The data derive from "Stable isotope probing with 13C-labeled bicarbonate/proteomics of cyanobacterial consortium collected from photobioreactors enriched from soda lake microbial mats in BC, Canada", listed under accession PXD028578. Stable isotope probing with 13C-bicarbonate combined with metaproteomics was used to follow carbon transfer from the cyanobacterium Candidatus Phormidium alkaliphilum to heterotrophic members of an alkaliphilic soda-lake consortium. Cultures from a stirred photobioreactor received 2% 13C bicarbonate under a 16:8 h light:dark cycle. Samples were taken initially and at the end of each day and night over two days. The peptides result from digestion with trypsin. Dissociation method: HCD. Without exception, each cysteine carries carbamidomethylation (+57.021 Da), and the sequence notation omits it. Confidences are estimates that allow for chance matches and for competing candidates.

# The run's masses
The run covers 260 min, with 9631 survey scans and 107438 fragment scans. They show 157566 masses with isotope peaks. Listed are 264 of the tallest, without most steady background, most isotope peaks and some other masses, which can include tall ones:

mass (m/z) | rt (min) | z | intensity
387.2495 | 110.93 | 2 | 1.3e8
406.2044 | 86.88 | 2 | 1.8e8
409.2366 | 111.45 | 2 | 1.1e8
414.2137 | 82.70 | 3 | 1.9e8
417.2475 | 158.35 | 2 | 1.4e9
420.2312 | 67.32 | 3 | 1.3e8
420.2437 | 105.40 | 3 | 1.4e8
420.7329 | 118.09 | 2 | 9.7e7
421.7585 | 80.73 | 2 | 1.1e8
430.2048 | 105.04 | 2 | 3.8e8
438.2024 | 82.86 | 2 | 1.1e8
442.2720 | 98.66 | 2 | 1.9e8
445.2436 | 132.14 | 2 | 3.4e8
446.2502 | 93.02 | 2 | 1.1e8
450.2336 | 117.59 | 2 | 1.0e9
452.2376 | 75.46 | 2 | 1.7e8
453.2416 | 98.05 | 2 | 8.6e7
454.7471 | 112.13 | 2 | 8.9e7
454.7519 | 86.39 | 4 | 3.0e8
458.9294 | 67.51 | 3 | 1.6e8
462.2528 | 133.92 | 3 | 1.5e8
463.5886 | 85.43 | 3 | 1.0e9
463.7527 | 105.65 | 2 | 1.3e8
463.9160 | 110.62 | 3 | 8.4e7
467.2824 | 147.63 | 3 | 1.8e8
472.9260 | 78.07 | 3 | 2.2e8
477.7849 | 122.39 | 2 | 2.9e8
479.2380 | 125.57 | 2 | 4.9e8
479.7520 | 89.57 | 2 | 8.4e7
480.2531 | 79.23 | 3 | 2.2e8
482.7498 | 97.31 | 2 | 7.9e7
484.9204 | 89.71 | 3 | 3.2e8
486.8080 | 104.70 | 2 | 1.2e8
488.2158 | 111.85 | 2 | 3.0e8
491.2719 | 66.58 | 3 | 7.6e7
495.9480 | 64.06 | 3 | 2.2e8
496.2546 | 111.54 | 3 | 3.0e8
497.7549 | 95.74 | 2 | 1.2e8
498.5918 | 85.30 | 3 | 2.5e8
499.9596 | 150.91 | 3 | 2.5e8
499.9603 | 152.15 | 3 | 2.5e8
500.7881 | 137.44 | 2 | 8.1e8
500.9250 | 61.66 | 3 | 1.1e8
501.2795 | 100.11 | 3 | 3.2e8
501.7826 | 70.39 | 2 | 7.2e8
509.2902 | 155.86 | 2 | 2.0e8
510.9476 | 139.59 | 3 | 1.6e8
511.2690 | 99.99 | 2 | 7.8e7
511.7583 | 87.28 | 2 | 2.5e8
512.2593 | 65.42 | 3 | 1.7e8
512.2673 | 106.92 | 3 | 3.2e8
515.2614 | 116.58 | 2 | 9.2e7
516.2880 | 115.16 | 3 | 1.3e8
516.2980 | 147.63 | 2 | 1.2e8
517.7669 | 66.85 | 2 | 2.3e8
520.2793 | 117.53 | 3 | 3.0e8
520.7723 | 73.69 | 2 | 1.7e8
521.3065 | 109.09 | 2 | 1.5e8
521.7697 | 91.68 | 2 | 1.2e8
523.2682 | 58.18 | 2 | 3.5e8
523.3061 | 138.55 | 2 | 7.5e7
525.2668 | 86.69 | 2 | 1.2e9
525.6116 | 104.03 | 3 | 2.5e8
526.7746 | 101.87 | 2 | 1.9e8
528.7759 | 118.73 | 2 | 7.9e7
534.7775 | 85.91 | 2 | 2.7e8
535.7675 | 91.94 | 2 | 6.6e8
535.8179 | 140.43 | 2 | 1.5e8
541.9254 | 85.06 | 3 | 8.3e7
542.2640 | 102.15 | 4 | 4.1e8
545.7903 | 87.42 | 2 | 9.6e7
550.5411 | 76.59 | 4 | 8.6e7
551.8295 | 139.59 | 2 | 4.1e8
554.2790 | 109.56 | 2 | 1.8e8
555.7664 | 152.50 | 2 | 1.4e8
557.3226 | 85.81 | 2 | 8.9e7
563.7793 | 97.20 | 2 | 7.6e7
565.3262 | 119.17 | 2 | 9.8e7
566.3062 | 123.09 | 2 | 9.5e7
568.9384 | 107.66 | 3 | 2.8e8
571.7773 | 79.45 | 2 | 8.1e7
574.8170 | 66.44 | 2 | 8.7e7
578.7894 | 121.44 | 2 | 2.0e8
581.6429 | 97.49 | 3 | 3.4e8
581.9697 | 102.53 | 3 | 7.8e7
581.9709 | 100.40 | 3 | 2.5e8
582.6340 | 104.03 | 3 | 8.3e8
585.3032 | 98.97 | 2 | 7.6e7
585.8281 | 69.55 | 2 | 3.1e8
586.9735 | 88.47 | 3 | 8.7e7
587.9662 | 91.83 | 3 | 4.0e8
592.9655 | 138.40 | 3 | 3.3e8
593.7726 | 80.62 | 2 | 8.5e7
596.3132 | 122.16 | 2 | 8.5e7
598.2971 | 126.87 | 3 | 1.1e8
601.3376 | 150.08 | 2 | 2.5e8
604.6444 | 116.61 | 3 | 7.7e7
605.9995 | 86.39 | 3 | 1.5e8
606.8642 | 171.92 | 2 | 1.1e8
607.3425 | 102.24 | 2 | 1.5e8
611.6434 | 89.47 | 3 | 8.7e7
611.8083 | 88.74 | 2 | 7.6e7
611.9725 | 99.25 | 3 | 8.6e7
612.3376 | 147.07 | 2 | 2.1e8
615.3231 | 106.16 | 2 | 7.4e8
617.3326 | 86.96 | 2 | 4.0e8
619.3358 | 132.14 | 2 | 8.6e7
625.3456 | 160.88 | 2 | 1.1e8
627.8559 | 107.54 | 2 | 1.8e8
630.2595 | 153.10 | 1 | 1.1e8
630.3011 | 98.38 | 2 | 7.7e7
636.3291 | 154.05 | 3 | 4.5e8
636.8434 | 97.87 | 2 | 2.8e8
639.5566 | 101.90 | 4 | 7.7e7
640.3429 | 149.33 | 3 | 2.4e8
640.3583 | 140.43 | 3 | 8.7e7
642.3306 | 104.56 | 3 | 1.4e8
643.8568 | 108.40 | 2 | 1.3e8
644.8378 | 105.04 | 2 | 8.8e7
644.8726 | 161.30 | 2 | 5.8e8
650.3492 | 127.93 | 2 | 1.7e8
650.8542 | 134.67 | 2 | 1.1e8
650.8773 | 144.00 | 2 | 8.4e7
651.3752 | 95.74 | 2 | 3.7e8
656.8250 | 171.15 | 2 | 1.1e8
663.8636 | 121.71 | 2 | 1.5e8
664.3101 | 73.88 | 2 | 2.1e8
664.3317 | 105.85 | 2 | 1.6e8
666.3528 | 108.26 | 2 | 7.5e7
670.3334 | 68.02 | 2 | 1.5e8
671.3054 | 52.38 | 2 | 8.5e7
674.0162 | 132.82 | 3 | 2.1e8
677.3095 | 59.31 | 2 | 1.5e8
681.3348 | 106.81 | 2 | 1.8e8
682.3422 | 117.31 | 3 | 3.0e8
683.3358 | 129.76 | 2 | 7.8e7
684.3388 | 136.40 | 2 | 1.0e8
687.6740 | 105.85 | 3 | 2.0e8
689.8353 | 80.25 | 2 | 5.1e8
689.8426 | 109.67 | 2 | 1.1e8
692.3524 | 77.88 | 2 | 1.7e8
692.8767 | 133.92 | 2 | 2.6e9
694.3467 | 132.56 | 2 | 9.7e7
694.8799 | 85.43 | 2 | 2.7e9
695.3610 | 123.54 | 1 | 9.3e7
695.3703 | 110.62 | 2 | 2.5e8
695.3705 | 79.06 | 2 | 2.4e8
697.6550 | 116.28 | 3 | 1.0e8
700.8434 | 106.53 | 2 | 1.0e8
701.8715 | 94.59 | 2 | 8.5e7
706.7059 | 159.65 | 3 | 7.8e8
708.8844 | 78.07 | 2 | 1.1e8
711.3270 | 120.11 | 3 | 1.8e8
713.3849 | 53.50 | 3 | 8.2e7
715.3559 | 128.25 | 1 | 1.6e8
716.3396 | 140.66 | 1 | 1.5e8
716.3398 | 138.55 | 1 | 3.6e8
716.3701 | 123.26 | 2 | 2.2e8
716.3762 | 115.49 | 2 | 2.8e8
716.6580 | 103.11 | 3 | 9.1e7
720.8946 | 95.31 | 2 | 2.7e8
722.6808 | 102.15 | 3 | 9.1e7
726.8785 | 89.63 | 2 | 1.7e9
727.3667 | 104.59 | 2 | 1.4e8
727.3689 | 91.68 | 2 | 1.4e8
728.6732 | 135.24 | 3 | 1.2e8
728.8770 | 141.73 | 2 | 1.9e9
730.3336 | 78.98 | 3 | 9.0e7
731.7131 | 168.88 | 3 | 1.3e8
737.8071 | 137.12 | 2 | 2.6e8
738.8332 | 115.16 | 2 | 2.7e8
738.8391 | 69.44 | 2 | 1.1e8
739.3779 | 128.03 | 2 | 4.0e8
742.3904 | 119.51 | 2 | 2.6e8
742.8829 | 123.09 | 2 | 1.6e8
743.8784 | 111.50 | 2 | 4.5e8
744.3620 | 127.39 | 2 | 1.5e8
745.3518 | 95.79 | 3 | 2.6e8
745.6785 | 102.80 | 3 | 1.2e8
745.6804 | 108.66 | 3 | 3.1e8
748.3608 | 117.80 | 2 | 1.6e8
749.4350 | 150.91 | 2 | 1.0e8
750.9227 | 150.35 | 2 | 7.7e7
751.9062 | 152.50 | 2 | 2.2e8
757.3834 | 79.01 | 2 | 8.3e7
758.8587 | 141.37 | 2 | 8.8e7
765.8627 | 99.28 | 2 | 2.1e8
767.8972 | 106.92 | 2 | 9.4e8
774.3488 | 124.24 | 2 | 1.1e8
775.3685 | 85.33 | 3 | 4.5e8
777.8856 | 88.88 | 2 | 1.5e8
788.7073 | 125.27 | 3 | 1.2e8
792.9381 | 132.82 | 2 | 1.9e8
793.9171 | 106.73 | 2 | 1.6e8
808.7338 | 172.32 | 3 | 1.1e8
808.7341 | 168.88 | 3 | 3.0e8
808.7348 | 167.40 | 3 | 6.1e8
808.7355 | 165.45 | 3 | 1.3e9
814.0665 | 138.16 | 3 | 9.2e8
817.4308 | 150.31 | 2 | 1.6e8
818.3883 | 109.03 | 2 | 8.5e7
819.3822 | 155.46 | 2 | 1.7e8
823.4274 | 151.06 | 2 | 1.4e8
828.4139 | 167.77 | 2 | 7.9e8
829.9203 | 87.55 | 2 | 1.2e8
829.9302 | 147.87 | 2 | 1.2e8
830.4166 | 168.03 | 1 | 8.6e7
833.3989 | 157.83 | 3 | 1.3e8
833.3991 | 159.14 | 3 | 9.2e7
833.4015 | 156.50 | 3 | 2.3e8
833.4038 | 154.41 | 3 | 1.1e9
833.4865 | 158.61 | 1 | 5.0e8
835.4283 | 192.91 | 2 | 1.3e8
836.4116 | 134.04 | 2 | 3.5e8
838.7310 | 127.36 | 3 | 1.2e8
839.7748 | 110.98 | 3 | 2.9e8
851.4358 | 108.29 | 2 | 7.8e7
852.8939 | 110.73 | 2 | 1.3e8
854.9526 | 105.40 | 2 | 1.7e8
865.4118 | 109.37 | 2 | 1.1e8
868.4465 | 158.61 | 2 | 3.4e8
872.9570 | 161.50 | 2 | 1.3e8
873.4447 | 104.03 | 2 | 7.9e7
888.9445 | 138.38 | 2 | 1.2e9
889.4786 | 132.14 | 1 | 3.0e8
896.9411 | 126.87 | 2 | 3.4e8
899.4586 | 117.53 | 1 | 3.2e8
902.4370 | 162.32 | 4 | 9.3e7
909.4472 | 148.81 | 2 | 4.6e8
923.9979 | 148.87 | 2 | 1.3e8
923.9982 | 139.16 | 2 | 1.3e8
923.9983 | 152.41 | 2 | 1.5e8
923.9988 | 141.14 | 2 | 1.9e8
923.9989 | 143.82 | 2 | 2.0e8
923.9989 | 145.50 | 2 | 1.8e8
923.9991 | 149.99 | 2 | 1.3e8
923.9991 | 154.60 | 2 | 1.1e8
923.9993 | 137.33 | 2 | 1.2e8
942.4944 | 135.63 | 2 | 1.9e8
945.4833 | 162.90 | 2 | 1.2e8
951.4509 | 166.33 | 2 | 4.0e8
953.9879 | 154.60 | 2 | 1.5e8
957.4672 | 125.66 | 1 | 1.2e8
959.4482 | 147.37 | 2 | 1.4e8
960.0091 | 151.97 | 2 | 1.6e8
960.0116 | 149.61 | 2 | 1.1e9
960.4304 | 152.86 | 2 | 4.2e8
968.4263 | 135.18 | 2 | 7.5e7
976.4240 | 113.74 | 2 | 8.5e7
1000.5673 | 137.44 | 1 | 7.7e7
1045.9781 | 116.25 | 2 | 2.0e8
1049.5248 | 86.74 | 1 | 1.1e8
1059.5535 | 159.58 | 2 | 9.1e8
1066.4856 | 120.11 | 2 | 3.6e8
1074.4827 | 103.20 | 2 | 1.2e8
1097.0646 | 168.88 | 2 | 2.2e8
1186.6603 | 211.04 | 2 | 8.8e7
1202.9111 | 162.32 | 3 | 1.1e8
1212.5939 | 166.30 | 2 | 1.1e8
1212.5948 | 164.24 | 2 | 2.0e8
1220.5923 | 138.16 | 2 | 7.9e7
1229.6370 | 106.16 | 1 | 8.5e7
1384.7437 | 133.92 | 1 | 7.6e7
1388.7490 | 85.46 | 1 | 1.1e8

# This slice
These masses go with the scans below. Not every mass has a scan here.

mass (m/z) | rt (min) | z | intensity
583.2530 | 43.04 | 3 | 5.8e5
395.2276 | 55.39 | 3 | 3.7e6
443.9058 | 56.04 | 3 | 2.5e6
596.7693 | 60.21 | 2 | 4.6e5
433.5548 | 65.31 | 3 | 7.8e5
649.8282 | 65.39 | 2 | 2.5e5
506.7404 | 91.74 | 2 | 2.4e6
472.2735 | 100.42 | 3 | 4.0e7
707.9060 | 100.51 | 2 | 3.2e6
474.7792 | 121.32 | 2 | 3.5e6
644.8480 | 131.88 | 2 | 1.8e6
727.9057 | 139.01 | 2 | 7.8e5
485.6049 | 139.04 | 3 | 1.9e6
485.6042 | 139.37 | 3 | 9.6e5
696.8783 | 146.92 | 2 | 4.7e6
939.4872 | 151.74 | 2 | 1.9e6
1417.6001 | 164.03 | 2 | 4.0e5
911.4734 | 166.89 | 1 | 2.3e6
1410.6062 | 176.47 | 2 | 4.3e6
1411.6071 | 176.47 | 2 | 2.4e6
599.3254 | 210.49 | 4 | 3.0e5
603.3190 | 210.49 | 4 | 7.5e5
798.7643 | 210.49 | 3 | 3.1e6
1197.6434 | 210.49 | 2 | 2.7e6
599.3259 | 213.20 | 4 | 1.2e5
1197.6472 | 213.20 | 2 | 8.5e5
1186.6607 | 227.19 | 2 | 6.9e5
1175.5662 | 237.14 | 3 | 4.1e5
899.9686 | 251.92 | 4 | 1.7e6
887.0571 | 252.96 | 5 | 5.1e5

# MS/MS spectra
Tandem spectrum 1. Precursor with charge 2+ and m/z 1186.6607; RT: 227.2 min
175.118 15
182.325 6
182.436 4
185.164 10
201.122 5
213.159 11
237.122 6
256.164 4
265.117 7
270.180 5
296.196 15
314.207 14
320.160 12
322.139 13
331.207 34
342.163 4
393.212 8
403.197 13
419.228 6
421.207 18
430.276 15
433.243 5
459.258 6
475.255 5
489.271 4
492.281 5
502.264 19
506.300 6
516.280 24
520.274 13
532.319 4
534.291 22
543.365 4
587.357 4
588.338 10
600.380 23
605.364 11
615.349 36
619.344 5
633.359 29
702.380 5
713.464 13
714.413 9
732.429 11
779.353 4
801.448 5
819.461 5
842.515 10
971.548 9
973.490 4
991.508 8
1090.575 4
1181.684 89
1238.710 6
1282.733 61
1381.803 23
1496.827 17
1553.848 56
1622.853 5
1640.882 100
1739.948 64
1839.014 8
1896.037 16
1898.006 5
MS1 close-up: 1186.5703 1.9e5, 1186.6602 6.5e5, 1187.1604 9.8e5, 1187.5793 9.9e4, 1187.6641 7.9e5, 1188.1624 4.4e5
Top hit: LVTYGVVSGDVTPIEEIGLVGVR (confidence 0.99)
Explained peaks:
y1 175.118
y3 331.207
y4 430.276
y5 543.365
y6 600.380
y7 713.464
y8 842.515
y9 971.548
y11 1181.684
y12 1282.733
y13 1381.803
y14 1496.827
y15 1553.848
y16 1640.882
y17 1739.948
y18 1839.014
y19 1896.037
b2 213.159
b3 314.207
b5 534.291
b6 633.359
b7 732.429
b8 819.461
b10 991.508
b11 1090.575
b3-H2O 296.196
b4-H2O 459.258
b5-H2O 516.280
b6-H2O 615.349
b7-H2O 714.413
b8-H2O 801.448
b10-H2O 973.490
a2 185.164
a6 605.364
internal VT 201.122
internal TY-CO 237.122
internal GVV 256.164
internal TY 265.117
internal GLV 270.180
internal YGV 320.160
internal TYG 322.139
internal YGVV 419.228
internal VTYG 421.207

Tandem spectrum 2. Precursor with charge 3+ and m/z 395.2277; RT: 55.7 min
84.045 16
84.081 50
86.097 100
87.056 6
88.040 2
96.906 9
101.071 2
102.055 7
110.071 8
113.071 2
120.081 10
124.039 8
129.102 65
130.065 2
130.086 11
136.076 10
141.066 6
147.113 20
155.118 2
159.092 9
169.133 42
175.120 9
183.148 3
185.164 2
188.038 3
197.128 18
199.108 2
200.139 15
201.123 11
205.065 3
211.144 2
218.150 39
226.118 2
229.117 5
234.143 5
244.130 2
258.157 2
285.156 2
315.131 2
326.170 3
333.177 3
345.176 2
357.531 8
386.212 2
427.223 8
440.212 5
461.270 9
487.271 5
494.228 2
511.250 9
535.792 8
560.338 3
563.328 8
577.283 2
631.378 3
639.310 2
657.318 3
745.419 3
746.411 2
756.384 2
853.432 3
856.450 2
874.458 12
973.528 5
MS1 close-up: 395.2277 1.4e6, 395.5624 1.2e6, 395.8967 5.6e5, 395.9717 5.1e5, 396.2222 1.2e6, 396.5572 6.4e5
Top hit: LPGQDLNVLSK (confidence 0.80) / other (confidence 0.20)
Explained peaks:
y1 147.113
y2 234.143
y5 560.338
y9 973.528
y9++ 487.271
y10++ 535.792
y10+++ 357.531
b2 211.144
b5 511.250
y1-H2O 129.102
y1-NH3 130.086
y7-NH3++ 386.212
b5-NH3 494.228
a2 183.148
Imm-Q-NH3 84.045
Imm-K-NH3 84.081
Imm-L/I 86.097
Imm-N 87.056
Imm-D 88.040
Imm-Q 101.071

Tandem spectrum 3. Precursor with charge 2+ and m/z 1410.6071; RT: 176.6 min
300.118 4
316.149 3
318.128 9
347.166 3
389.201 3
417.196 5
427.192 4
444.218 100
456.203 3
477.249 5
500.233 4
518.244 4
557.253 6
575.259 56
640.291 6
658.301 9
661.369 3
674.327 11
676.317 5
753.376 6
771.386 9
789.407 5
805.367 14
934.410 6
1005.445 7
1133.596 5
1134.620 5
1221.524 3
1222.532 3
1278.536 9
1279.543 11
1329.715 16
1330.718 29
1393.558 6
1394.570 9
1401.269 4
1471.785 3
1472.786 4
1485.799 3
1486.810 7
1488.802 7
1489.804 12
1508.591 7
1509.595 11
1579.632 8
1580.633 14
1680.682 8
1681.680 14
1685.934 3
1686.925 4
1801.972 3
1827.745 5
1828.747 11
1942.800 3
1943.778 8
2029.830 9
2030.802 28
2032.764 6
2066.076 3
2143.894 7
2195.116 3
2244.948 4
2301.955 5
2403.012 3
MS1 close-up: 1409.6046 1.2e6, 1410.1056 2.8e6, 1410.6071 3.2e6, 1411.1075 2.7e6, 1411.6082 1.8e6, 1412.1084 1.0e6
Top hit: TTDVTGTISDFTADDGSDAEM[Oxidation]VMPGDR (confidence 0.90)
Explained peaks:
y3 347.166
y4 444.218
y6 674.327
b3 318.128
b4 417.196
b5 518.244
b6 575.259
b7 676.317
y4-NH3 427.192
b3-H2O 300.118
b5-H2O 500.233
b6-H2O 557.253
b7-H2O 658.301
b8-H2O 771.386
a4 389.201
internal TDV 316.149

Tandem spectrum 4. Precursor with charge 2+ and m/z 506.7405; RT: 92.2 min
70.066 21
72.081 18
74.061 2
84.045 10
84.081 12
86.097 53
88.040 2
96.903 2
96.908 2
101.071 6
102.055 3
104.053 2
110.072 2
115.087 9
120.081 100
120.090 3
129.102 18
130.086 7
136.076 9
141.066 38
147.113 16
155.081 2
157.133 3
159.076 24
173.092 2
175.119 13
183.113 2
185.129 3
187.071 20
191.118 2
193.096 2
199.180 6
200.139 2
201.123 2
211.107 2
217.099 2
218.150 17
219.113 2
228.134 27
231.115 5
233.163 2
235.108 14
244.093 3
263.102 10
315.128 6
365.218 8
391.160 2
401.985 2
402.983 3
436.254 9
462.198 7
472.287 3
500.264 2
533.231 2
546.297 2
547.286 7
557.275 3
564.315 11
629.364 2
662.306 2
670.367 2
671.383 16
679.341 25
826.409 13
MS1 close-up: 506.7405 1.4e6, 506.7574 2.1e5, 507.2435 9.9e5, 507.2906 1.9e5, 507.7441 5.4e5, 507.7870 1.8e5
Top hit: ADFDQAFAK (confidence 0.99)
Explained peaks:
y1 147.113
y2 218.150
y3 365.218
y4 436.254
y5 564.315
y6 679.341
y7 826.409
b2 187.071
y1-H2O 129.102
y1-NH3 130.086
y2-H2O 200.139
y2-NH3 201.123
y5-NH3 547.286
a2 159.076
internal AF-CO 191.118
internal AF 219.113
internal DF-CO 235.108
internal DQ 244.093
internal DF 263.102
internal DQA 315.128
internal FDQ 391.160
internal FDQA 462.198
Imm-Q-NH3 84.045
Imm-K-NH3 84.081
Imm-D 88.040
Imm-Q 101.071
Imm-F 120.081

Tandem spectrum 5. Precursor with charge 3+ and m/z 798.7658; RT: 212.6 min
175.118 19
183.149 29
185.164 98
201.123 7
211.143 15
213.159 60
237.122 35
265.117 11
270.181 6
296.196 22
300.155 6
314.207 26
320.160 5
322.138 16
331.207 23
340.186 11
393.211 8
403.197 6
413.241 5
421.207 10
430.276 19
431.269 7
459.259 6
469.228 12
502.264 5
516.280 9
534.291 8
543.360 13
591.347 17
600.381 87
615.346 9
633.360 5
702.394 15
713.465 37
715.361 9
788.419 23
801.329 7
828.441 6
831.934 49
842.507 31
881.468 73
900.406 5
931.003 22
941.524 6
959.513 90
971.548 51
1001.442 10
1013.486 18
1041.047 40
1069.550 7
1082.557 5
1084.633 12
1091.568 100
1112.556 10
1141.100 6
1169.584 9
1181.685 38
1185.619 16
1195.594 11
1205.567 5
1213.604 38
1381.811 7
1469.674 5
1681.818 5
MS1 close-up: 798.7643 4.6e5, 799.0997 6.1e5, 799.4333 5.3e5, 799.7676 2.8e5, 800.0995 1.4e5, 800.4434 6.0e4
Relative to scan 1, the neutral mass is about 21.97 Da heavier. Shared peaks include scan 1's y4, y5, y6, y7, y8, y9, y11 and y13. Moved by the same mass: that scan's b10 to 1013.486, b11 to 1112.556.
Top hit: LVTYGVVSGDVTPIEEIGLVGVR with a sodium ion in place of a proton (+21.982 Da); the site is not settled (confidence 0.90)
Explained peaks:
y1 175.118
y3 331.207
y4 430.276
y5 543.360
y6 600.381
y7 713.465
y8 842.507
y9 971.548
y10 1084.633
y11 1181.685
y11++ 591.347
y13 1381.811
y15++ 788.419
y16++ 831.934
y17++ 881.468
y18++ 931.003
y19++ 959.513
y20++ 1041.047
y21++ 1091.568
y22++ 1141.100
b2 213.159
b3 314.207
b5 534.291
b6 633.360
b10 1013.486
b11 1112.556
b12 1213.604
b16 1681.818
y8-NH3++ 413.241
y21-H2O++ 1082.557
b3-H2O 296.196
b4-H2O 459.259
b5-H2O 516.280
b6-H2O 615.346
b12-H2O 1195.594
a2 185.164
internal PI-CO 183.149
internal VT 201.123
internal PI 211.143
internal TY-CO 237.122
internal TY 265.117
internal GLV 270.181
internal EIG 300.155
internal YGV 320.160
internal TYG 322.138
internal PIE 340.186
internal VTYG 421.207
internal PIEE 469.228

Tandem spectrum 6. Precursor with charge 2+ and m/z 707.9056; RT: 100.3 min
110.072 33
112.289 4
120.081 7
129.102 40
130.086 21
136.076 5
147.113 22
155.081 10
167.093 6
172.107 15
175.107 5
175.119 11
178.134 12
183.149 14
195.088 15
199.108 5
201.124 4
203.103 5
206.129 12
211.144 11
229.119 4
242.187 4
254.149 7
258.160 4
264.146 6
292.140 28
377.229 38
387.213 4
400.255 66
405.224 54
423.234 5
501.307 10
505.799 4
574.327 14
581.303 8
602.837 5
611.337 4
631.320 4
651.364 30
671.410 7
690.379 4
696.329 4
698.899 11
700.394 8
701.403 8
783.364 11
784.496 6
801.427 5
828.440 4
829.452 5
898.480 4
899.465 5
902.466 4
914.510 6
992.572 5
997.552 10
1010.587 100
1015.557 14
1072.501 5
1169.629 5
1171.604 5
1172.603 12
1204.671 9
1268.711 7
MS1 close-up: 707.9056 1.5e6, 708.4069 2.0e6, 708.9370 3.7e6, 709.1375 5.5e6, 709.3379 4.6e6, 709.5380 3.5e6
Top hit: LPGHPELGLTPGVK (confidence 0.99)
Explained peaks:
y1 147.113
y4 400.255
y5 501.307
y7 671.410
y8 784.496
y10 1010.587
y10++ 505.799
y11++ 574.327
y12 1204.671
y12++ 602.837
y13++ 651.364
b2 211.144
b4 405.224
b6 631.320
b8 801.427
b9 914.510
b10 1015.557
b12 1169.629
b13 1268.711
y1-H2O 129.102
y1-NH3 130.086
y10-H2O 992.572
b4-H2O 387.213
b10-H2O 997.552
a2 183.149
a4 377.229
precursor-H2O++ 698.899
internal PG 155.081
internal GH-CO 167.093
internal GH 195.088
internal TP 199.108
internal PGV 254.149
internal PGH 292.140
internal PELGLT 611.337
Imm-H 110.072

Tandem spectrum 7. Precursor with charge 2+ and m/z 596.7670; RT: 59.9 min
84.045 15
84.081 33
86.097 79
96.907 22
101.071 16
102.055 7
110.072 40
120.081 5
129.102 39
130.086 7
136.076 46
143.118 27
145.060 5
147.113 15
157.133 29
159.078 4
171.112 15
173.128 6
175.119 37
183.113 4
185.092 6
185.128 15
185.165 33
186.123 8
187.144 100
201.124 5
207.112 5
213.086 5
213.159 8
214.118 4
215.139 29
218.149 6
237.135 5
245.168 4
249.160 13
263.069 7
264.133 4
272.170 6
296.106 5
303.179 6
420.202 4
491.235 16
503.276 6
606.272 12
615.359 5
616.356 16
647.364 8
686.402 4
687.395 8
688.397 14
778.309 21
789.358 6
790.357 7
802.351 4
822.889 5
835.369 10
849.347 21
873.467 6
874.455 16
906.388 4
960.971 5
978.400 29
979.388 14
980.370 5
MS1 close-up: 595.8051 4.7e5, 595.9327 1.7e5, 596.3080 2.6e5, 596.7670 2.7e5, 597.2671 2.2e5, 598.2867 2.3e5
Top hit: TLEAGDDAMNR (confidence 0.99)
Explained peaks:
y1 175.119
y3 420.202
y4 491.235
y5 606.272
y7 778.309
y8 849.347
y9 978.400
b2 215.139
a2 187.144
Imm-E-H2O 84.045
Imm-L/I 86.097
Imm-E 102.055

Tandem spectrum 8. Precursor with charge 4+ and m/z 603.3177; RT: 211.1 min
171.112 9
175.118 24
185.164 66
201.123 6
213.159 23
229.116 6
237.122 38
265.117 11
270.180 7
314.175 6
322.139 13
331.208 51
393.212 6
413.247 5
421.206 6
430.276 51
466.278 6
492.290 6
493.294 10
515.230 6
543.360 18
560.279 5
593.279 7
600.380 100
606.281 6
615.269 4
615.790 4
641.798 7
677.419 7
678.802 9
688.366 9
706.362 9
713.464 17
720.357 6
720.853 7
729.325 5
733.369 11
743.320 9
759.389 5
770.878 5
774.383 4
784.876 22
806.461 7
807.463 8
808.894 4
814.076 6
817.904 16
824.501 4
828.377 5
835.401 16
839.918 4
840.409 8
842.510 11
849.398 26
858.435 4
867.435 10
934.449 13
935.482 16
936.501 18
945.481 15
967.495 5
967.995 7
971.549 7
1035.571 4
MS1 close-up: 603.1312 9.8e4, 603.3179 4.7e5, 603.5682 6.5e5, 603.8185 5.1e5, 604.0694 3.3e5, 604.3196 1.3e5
Compared with scan 1, this peptide measures about 37.93 Da heavier. Recurring here: scan 1's y1, y3, y4, y5, y6, y7, y8 and y9.
Top hit: LVTYGVVSGDVTPIEEIGLVGVR with a calcium ion in place of two protons (+37.947 Da) (unlocalised) (confidence 0.90)
Explained peaks:
y1 175.118
y3 331.208
y4 430.276
y5 543.360
y6 600.380
y7 713.464
y8 842.510
y9 971.549
y16++ 839.918
y19++ 967.495
b2 213.159
y4-NH3 413.247
y8-H2O 824.501
a2 185.164
internal IG 171.112
internal VT 201.123
internal TY-CO 237.122
internal TY 265.117
internal GLV 270.180
internal TYG 322.139
internal VTYG 421.206
y19++ M+1 967.995

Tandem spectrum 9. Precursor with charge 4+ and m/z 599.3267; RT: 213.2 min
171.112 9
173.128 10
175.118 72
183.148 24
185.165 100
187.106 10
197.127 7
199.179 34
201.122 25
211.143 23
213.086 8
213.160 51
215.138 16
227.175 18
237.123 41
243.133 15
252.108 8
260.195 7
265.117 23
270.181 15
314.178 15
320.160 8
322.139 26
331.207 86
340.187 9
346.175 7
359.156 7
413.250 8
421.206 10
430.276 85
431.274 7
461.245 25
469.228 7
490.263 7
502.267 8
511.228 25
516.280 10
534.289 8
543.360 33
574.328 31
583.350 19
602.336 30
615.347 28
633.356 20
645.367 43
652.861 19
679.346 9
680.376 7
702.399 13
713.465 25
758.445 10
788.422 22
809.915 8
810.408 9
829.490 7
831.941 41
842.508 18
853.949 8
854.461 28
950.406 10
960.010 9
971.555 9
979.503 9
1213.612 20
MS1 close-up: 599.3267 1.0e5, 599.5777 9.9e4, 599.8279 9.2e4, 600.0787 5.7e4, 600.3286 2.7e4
The same neutral mass as scan 5, in a different charge state. A modification may sit on another residue here, which would move the fragments between the two sites. Recurring here: that scan's y1, y3, y4, y5, y7, y8, y15++ and y16++.
Top hit: LVTYGVVSGDVTPIEEIGLVGVR with a sodium ion in place of a proton (+21.982 Da) (unlocalised) (confidence 0.90)
Explained peaks:
y1 175.118
y3 331.207
y4 430.276
y5 543.360
y7 713.465
y8 842.508
y11++ 602.336
y12++ 652.861
y13++ 702.399
y15++ 788.422
y16++ 831.941
b2 213.160
b5 534.289
b6 633.356
y3-NH3 314.178
y4-NH3 413.250
y6-NH3 583.350
b5-H2O 516.280
b6-H2O 615.347
a2 185.165
internal IG 171.112
internal VT-CO 173.128
internal PI-CO 183.148
internal VS 187.106
internal VT 201.122
internal PI 211.143
internal EI-CO 215.138
internal TY-CO 237.123
internal EI 243.133
internal TY 265.117
internal GLV 270.181
internal YGV 320.160
internal TYG 322.139
internal VSGD 359.156
internal VTYG 421.206

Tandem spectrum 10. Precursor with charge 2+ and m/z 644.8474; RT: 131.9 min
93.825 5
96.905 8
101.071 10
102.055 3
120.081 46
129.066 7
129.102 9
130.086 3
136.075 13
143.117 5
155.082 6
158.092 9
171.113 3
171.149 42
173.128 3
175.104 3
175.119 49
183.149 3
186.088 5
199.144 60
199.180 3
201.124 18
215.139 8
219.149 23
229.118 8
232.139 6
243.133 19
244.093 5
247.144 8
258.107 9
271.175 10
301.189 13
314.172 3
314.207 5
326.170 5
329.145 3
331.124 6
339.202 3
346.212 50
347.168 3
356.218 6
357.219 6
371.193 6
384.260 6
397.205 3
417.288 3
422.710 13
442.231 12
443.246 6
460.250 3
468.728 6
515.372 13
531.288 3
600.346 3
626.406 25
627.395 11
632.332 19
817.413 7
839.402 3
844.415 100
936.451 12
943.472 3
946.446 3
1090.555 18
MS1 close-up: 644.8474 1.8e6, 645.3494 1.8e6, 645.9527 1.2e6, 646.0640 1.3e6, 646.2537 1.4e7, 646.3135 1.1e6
Top hit: VVFVPDTAIGDR (confidence 0.99)
Explained peaks:
y1 175.119
y3 347.168
y4 460.250
y5 531.288
y6 632.332
y8 844.415
y8++ 422.710
y10 1090.555
b2 199.144
b3 346.212
y1-NH3 158.092
a2 171.149
internal IG-CO 143.117
internal IG 171.113
internal VF-CO 219.149
internal VF 247.144
Imm-F 120.081

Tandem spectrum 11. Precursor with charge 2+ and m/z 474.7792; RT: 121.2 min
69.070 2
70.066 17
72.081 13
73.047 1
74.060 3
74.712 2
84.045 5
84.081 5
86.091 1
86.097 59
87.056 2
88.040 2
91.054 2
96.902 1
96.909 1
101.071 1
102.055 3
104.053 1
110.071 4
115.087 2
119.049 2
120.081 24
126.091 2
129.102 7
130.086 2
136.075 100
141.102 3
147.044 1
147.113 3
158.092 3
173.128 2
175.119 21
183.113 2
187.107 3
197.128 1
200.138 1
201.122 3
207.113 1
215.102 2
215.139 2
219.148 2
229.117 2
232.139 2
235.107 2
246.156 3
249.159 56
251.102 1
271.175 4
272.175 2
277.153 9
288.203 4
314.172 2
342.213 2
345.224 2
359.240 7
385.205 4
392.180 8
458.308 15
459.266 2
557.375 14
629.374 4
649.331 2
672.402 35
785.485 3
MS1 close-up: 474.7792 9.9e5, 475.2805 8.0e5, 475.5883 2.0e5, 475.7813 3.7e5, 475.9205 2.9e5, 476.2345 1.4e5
Top hit: YLDVVAIR (confidence 0.99)
Explained peaks:
y1 175.119
y2 288.203
y3 359.240
y4 458.308
y5 557.375
y6 672.402
y7 785.485
b2 277.153
b3 392.180
y1-NH3 158.092
y2-NH3 271.175
y3-NH3 342.213
a2 249.159
internal DV-CO 187.107
internal LD-CO 201.122
internal DV 215.102
internal LD 229.117
internal DVV 314.172
internal DVVA 385.205
Imm-V 72.081
Imm-L/I 86.097
Imm-D 88.040
Imm-Y 136.075

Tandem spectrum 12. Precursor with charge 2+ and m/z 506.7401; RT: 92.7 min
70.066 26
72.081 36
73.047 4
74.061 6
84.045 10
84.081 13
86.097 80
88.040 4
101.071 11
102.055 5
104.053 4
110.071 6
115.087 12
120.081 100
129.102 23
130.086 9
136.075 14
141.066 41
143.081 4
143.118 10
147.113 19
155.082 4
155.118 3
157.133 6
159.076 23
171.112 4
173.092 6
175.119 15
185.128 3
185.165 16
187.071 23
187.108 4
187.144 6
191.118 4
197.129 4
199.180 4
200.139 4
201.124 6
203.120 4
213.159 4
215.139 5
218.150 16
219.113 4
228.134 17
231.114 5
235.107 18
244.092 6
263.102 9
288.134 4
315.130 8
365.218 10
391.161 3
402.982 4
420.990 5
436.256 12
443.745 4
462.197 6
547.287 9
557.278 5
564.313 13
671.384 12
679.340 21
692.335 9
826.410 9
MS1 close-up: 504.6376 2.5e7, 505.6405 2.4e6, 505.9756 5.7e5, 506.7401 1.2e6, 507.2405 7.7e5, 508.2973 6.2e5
Same precursor as scan 4. Recurring here: scan 4's b2, y1, y2, y3, y4, y5, y6 and y7.
Top hit: ADFDQAFAK (confidence 0.99)
Explained peaks:
y1 147.113
y2 218.150
y3 365.218
y4 436.256
y5 564.313
y6 679.340
y7 826.410
b2 187.071
y1-H2O 129.102
y1-NH3 130.086
y2-H2O 200.139
y2-NH3 201.124
y5-NH3 547.287
a2 159.076
internal DQA 315.130
internal FDQ 391.161
internal FDQA 462.197
Imm-Q-NH3 84.045
Imm-K-NH3 84.081
Imm-D 88.040
Imm-Q 101.071
Imm-F 120.081

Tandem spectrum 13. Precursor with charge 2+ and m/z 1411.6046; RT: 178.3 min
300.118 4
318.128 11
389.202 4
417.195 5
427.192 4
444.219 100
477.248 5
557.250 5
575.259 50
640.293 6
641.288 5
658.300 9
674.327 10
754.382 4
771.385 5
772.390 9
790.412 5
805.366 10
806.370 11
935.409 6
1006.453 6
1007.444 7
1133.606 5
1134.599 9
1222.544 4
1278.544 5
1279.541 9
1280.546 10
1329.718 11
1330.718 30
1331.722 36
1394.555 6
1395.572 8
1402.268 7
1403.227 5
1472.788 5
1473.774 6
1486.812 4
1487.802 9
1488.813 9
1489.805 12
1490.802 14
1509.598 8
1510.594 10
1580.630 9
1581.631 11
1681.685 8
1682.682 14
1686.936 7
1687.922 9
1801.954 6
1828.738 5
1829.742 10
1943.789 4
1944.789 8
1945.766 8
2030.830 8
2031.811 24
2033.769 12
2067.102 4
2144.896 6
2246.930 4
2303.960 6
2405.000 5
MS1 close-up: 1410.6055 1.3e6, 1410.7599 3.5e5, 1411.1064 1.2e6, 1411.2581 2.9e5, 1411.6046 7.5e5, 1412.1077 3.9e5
Top hit: TTDVTGTISDFTADDGSDAEM[Oxidation]VMPGDR with an M+2 precursor (confidence 0.99)
Explained peaks:
y4 444.219
y6 674.327
y12 1280.546
y13 1395.572
y14 1510.594
y15 1581.631
y16 1682.682
y17 1829.742
y18 1944.789
y19 2031.811
y20 2144.896
b3 318.128
b4 417.195
b6 575.259
y4-NH3 427.192
b3-H2O 300.118
b6-H2O 557.250
b7-H2O 658.300
b8-H2O 771.385
b8-H2O M+1 772.390

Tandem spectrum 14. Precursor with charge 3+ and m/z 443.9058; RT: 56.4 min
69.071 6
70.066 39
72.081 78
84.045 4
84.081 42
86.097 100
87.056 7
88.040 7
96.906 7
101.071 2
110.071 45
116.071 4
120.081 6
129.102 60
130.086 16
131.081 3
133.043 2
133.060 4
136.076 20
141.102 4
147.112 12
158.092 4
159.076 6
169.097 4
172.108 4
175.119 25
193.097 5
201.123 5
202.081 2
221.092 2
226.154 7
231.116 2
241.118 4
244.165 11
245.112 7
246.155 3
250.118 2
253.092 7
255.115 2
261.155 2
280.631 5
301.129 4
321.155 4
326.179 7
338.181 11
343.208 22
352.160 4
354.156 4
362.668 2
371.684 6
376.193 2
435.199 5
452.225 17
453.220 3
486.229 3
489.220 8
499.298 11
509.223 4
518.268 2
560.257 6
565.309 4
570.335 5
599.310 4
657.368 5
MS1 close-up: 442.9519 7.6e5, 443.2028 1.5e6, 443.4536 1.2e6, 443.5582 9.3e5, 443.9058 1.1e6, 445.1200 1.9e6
Top hit: DHVHALSAGVPAR (confidence 0.99)
Explained peaks:
y1 175.119
y2 246.155
y3 343.208
y3++ 172.108
y5 499.298
y6 570.335
y7 657.368
b2 253.092
b3 352.160
b4 489.220
b4++ 245.112
b5 560.257
b5++ 280.631
y1-NH3 158.092
y3-NH3 326.179
b7-H2O++ 371.684
a1 88.040
internal SA-CO 131.081
internal PA-CO 141.102
internal SA 159.076
internal PA 169.097
internal LS 201.123
Imm-P 70.066
Imm-V 72.081
Imm-L/I 86.097
Imm-H 110.071

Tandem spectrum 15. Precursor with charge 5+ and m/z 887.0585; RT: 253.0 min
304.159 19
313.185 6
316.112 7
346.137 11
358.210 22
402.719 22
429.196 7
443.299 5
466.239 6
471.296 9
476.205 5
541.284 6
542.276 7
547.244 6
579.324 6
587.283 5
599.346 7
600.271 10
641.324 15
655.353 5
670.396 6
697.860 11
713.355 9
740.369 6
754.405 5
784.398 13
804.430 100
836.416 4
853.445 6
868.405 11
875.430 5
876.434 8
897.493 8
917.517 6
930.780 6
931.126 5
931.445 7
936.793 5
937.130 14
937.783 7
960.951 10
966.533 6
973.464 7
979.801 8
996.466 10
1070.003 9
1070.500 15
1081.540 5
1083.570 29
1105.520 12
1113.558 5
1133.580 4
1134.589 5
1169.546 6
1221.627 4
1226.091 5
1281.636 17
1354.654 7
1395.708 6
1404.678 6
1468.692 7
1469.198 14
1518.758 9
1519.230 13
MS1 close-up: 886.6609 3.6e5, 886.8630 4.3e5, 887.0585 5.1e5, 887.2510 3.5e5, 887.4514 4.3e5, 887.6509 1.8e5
Top hit: TDELHQFKPTVLDEVEYTLHYFTEVLFDTLPQLYQR with an M+3 precursor (confidence 0.60) / other (confidence 0.40)
Explained peaks:
y3 466.239
y4 579.324
y6 804.430
y6++ 402.719
y7 917.517
y9 1133.580
y34+++ 1404.678
b24++ 1468.692
y14-NH3++ 853.445
internal HQFK 541.284
y9 M+1 1134.589
b24++ M+1 1469.198

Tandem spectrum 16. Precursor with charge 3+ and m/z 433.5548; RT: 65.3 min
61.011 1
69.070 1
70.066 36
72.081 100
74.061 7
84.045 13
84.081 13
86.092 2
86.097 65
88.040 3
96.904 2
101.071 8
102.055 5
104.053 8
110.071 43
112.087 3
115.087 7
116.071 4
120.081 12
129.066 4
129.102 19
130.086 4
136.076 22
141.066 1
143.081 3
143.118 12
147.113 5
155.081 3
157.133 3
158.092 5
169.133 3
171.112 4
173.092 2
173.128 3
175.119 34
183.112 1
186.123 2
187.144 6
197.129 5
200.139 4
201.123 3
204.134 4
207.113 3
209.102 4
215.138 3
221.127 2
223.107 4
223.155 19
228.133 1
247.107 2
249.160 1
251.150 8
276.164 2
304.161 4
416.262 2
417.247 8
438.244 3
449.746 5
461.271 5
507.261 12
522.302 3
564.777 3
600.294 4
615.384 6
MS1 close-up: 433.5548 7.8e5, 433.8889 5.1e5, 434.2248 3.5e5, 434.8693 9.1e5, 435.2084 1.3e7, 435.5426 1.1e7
Top hit: VADDRYYQIR (confidence 0.99)
Explained peaks:
y1 175.119
y3 416.262
y6++ 449.746
y7++ 507.261
y8++ 564.777
y9++ 600.294
b2 171.112
y1-NH3 158.092
a2 143.118
Imm-V 72.081
Imm-Q-NH3 84.045
Imm-L/I 86.097
Imm-D 88.040
Imm-Q 101.071
Imm-R-NH3 112.087
Imm-Y 136.076

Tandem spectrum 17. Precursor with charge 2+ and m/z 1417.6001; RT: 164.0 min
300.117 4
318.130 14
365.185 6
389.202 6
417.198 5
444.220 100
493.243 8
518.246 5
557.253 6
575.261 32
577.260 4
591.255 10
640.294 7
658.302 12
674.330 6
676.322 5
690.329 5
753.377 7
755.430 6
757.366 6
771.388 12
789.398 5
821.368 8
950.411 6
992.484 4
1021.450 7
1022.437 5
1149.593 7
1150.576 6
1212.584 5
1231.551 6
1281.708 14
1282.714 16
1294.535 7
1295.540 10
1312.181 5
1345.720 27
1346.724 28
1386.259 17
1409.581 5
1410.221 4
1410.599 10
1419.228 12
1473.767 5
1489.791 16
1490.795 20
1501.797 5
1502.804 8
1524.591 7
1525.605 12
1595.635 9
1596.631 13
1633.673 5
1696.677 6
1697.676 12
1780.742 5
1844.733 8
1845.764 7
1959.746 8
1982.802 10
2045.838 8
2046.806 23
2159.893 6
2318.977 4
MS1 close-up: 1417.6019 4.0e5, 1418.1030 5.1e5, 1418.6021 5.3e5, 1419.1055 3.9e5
Top hit: unidentified

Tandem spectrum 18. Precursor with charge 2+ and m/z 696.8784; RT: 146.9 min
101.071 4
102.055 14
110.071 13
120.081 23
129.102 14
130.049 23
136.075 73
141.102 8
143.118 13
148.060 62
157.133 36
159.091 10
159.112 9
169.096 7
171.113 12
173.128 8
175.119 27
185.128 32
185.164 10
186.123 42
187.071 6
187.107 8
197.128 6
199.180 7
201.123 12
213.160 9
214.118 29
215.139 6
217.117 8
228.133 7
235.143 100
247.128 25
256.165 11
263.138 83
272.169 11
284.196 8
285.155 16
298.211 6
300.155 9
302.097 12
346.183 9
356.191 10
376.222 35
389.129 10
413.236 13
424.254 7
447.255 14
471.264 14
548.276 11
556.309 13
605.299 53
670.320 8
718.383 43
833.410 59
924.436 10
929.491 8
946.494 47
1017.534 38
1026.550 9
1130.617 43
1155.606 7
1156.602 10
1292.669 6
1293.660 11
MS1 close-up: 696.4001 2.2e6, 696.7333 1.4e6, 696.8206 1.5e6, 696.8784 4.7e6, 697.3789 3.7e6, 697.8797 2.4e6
Top hit: YVLALDLGTTGNR (confidence 0.99)
Explained peaks:
y1 175.119
y3 346.183
y5 548.276
y6 605.299
y7 718.383
y8 833.410
y9 946.494
y10 1017.534
y11 1130.617
b2 263.138
b3 376.222
b4 447.255
a2 235.143
internal LG-CO 143.118
internal LA-CO 157.133
internal LG 171.113
internal LA 185.128
internal VL-CO 185.164
internal VL 213.160
internal VLA 284.196
internal LAL 298.211
internal ALD 300.155
internal LALD 413.236
Imm-Y 136.075

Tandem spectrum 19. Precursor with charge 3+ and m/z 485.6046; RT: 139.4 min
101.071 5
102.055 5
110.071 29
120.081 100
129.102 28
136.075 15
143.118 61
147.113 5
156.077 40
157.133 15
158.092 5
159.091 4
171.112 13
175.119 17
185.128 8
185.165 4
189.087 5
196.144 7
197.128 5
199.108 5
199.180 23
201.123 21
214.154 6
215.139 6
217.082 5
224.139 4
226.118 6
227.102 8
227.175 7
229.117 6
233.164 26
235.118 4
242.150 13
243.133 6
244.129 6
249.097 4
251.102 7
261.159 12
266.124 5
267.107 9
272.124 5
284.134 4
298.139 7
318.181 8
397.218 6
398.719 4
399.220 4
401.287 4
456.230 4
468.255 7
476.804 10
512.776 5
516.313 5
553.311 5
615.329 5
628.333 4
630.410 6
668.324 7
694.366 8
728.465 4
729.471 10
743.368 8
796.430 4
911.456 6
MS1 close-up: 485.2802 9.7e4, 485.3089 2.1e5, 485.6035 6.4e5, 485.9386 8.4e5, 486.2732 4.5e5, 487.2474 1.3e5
Top hit: GLFLIDKDGVIQH (confidence 0.99)
Explained peaks:
y1 156.077
y2 284.134
y3 397.218
y5 553.311
y7 796.430
y7++ 398.719
y8 911.456
y8++ 456.230
y9++ 512.776
b2 171.112
b3 318.181
y2-H2O 266.124
y2-NH3 267.107
a2 143.118
internal LI-CO 199.180
internal ID-CO 201.123
internal IQ-CO 214.154
internal LI 227.175
internal ID 229.117
internal LF-CO 233.164
internal IQ 242.150
internal DK 244.129
internal LF 261.159
internal DGV 272.124
Imm-Q 101.071
Imm-H 110.071
Imm-F 120.081

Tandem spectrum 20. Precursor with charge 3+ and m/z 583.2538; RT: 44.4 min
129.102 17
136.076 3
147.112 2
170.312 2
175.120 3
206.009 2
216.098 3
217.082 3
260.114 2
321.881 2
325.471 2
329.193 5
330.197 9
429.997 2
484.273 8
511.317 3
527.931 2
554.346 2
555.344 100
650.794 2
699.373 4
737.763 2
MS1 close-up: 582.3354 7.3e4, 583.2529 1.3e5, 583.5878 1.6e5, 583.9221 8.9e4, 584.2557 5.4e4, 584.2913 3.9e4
Top hit: not identified

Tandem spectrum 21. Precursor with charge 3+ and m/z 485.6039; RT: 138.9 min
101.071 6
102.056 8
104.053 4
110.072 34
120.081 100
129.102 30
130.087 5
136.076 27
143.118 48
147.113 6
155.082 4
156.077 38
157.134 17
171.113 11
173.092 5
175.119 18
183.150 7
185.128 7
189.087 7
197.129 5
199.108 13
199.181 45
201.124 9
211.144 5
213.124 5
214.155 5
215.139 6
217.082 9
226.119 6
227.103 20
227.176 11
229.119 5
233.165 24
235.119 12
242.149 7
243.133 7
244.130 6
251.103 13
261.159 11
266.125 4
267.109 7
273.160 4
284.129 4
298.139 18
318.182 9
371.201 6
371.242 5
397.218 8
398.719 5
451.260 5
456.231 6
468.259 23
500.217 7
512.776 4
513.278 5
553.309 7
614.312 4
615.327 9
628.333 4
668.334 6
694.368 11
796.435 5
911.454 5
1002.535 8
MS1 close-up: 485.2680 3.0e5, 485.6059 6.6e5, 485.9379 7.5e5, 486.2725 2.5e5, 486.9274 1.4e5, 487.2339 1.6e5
Same precursor as scan 19. The peaks in common include that scan's y1, y3, y5, y7, y7++, y8, y8++ and y9++.
Top hit: GLFLIDKDGVIQH (confidence 0.99)
Explained peaks:
y1 156.077
y3 397.218
y5 553.309
y6 668.334
y7 796.435
y7++ 398.719
y8 911.454
y8++ 456.231
y9++ 512.776
b2 171.113
b3 318.182
y2-H2O 266.125
y2-NH3 267.109
a2 143.118
Imm-Q 101.071
Imm-H 110.072
Imm-F 120.081
y9++ M+1 513.278

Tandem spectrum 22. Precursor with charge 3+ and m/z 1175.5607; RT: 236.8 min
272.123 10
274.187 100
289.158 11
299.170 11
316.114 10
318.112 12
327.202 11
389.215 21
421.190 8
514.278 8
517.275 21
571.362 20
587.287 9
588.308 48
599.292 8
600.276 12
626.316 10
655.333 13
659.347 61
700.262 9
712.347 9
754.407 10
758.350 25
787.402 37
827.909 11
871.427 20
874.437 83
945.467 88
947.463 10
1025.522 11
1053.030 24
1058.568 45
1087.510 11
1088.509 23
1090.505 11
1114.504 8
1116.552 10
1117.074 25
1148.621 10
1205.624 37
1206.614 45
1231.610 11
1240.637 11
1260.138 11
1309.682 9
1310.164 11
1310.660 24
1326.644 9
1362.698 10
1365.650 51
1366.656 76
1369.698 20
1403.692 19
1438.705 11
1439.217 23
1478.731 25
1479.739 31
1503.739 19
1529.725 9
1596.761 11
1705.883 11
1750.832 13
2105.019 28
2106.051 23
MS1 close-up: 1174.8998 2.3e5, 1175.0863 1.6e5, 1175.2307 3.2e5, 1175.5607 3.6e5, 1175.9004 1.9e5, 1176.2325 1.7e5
Top hit: not identified

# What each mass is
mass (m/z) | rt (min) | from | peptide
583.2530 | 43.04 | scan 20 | no label
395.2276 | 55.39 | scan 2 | LPGQDLNVLSK (uncertain)
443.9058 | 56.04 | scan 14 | DHVHALSAGVPAR
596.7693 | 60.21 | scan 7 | TLEAGDDAMNR
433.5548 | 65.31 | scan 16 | VADDRYYQIR
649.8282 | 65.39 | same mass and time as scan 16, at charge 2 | VADDRYYQIR
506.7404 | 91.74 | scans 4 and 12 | ADFDQAFAK
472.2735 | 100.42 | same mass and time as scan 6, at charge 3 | LPGHPELGLTPGVK
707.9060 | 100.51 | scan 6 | LPGHPELGLTPGVK
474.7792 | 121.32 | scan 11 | YLDVVAIR
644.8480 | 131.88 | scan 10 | VVFVPDTAIGDR
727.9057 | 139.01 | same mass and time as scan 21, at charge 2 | GLFLIDKDGVIQH
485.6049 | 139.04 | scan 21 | GLFLIDKDGVIQH
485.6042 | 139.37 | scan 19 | GLFLIDKDGVIQH
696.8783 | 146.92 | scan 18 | YVLALDLGTTGNR
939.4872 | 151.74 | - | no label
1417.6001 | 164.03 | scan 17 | no label
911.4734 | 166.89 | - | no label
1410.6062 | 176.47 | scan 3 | TTDVTGTISDFTADDGSDAEM[Oxidation]VMPGDR
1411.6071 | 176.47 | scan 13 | TTDVTGTISDFTADDGSDAEM[Oxidation]VMPGDR with an M+2 precursor
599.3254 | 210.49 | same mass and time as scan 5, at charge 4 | LVTYGVVSGDVTPIEEIGLVGVR + a sodium ion in place of a proton (+21.982 Da) (site open)
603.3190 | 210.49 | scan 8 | LVTYGVVSGDVTPIEEIGLVGVR, carrying a calcium ion in place of two protons (+37.947 Da) at an undetermined site
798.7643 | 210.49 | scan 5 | LVTYGVVSGDVTPIEEIGLVGVR + a sodium ion in place of a proton (+21.982 Da) (site open)
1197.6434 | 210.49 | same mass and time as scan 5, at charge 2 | LVTYGVVSGDVTPIEEIGLVGVR plus a sodium ion in place of a proton (+21.982 Da), site not determined
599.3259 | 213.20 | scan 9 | LVTYGVVSGDVTPIEEIGLVGVR with a sodium ion in place of a proton (+21.982 Da) (unlocalised)
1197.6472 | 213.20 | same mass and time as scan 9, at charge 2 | LVTYGVVSGDVTPIEEIGLVGVR with a sodium ion in place of a proton (+21.982 Da); the site is not settled
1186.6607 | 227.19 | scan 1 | LVTYGVVSGDVTPIEEIGLVGVR
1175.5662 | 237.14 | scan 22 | no label
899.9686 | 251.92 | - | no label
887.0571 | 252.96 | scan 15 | TDELHQFKPTVLDEVEYTLHYFTEVLFDTLPQLYQR with an M+3 precursor (uncertain)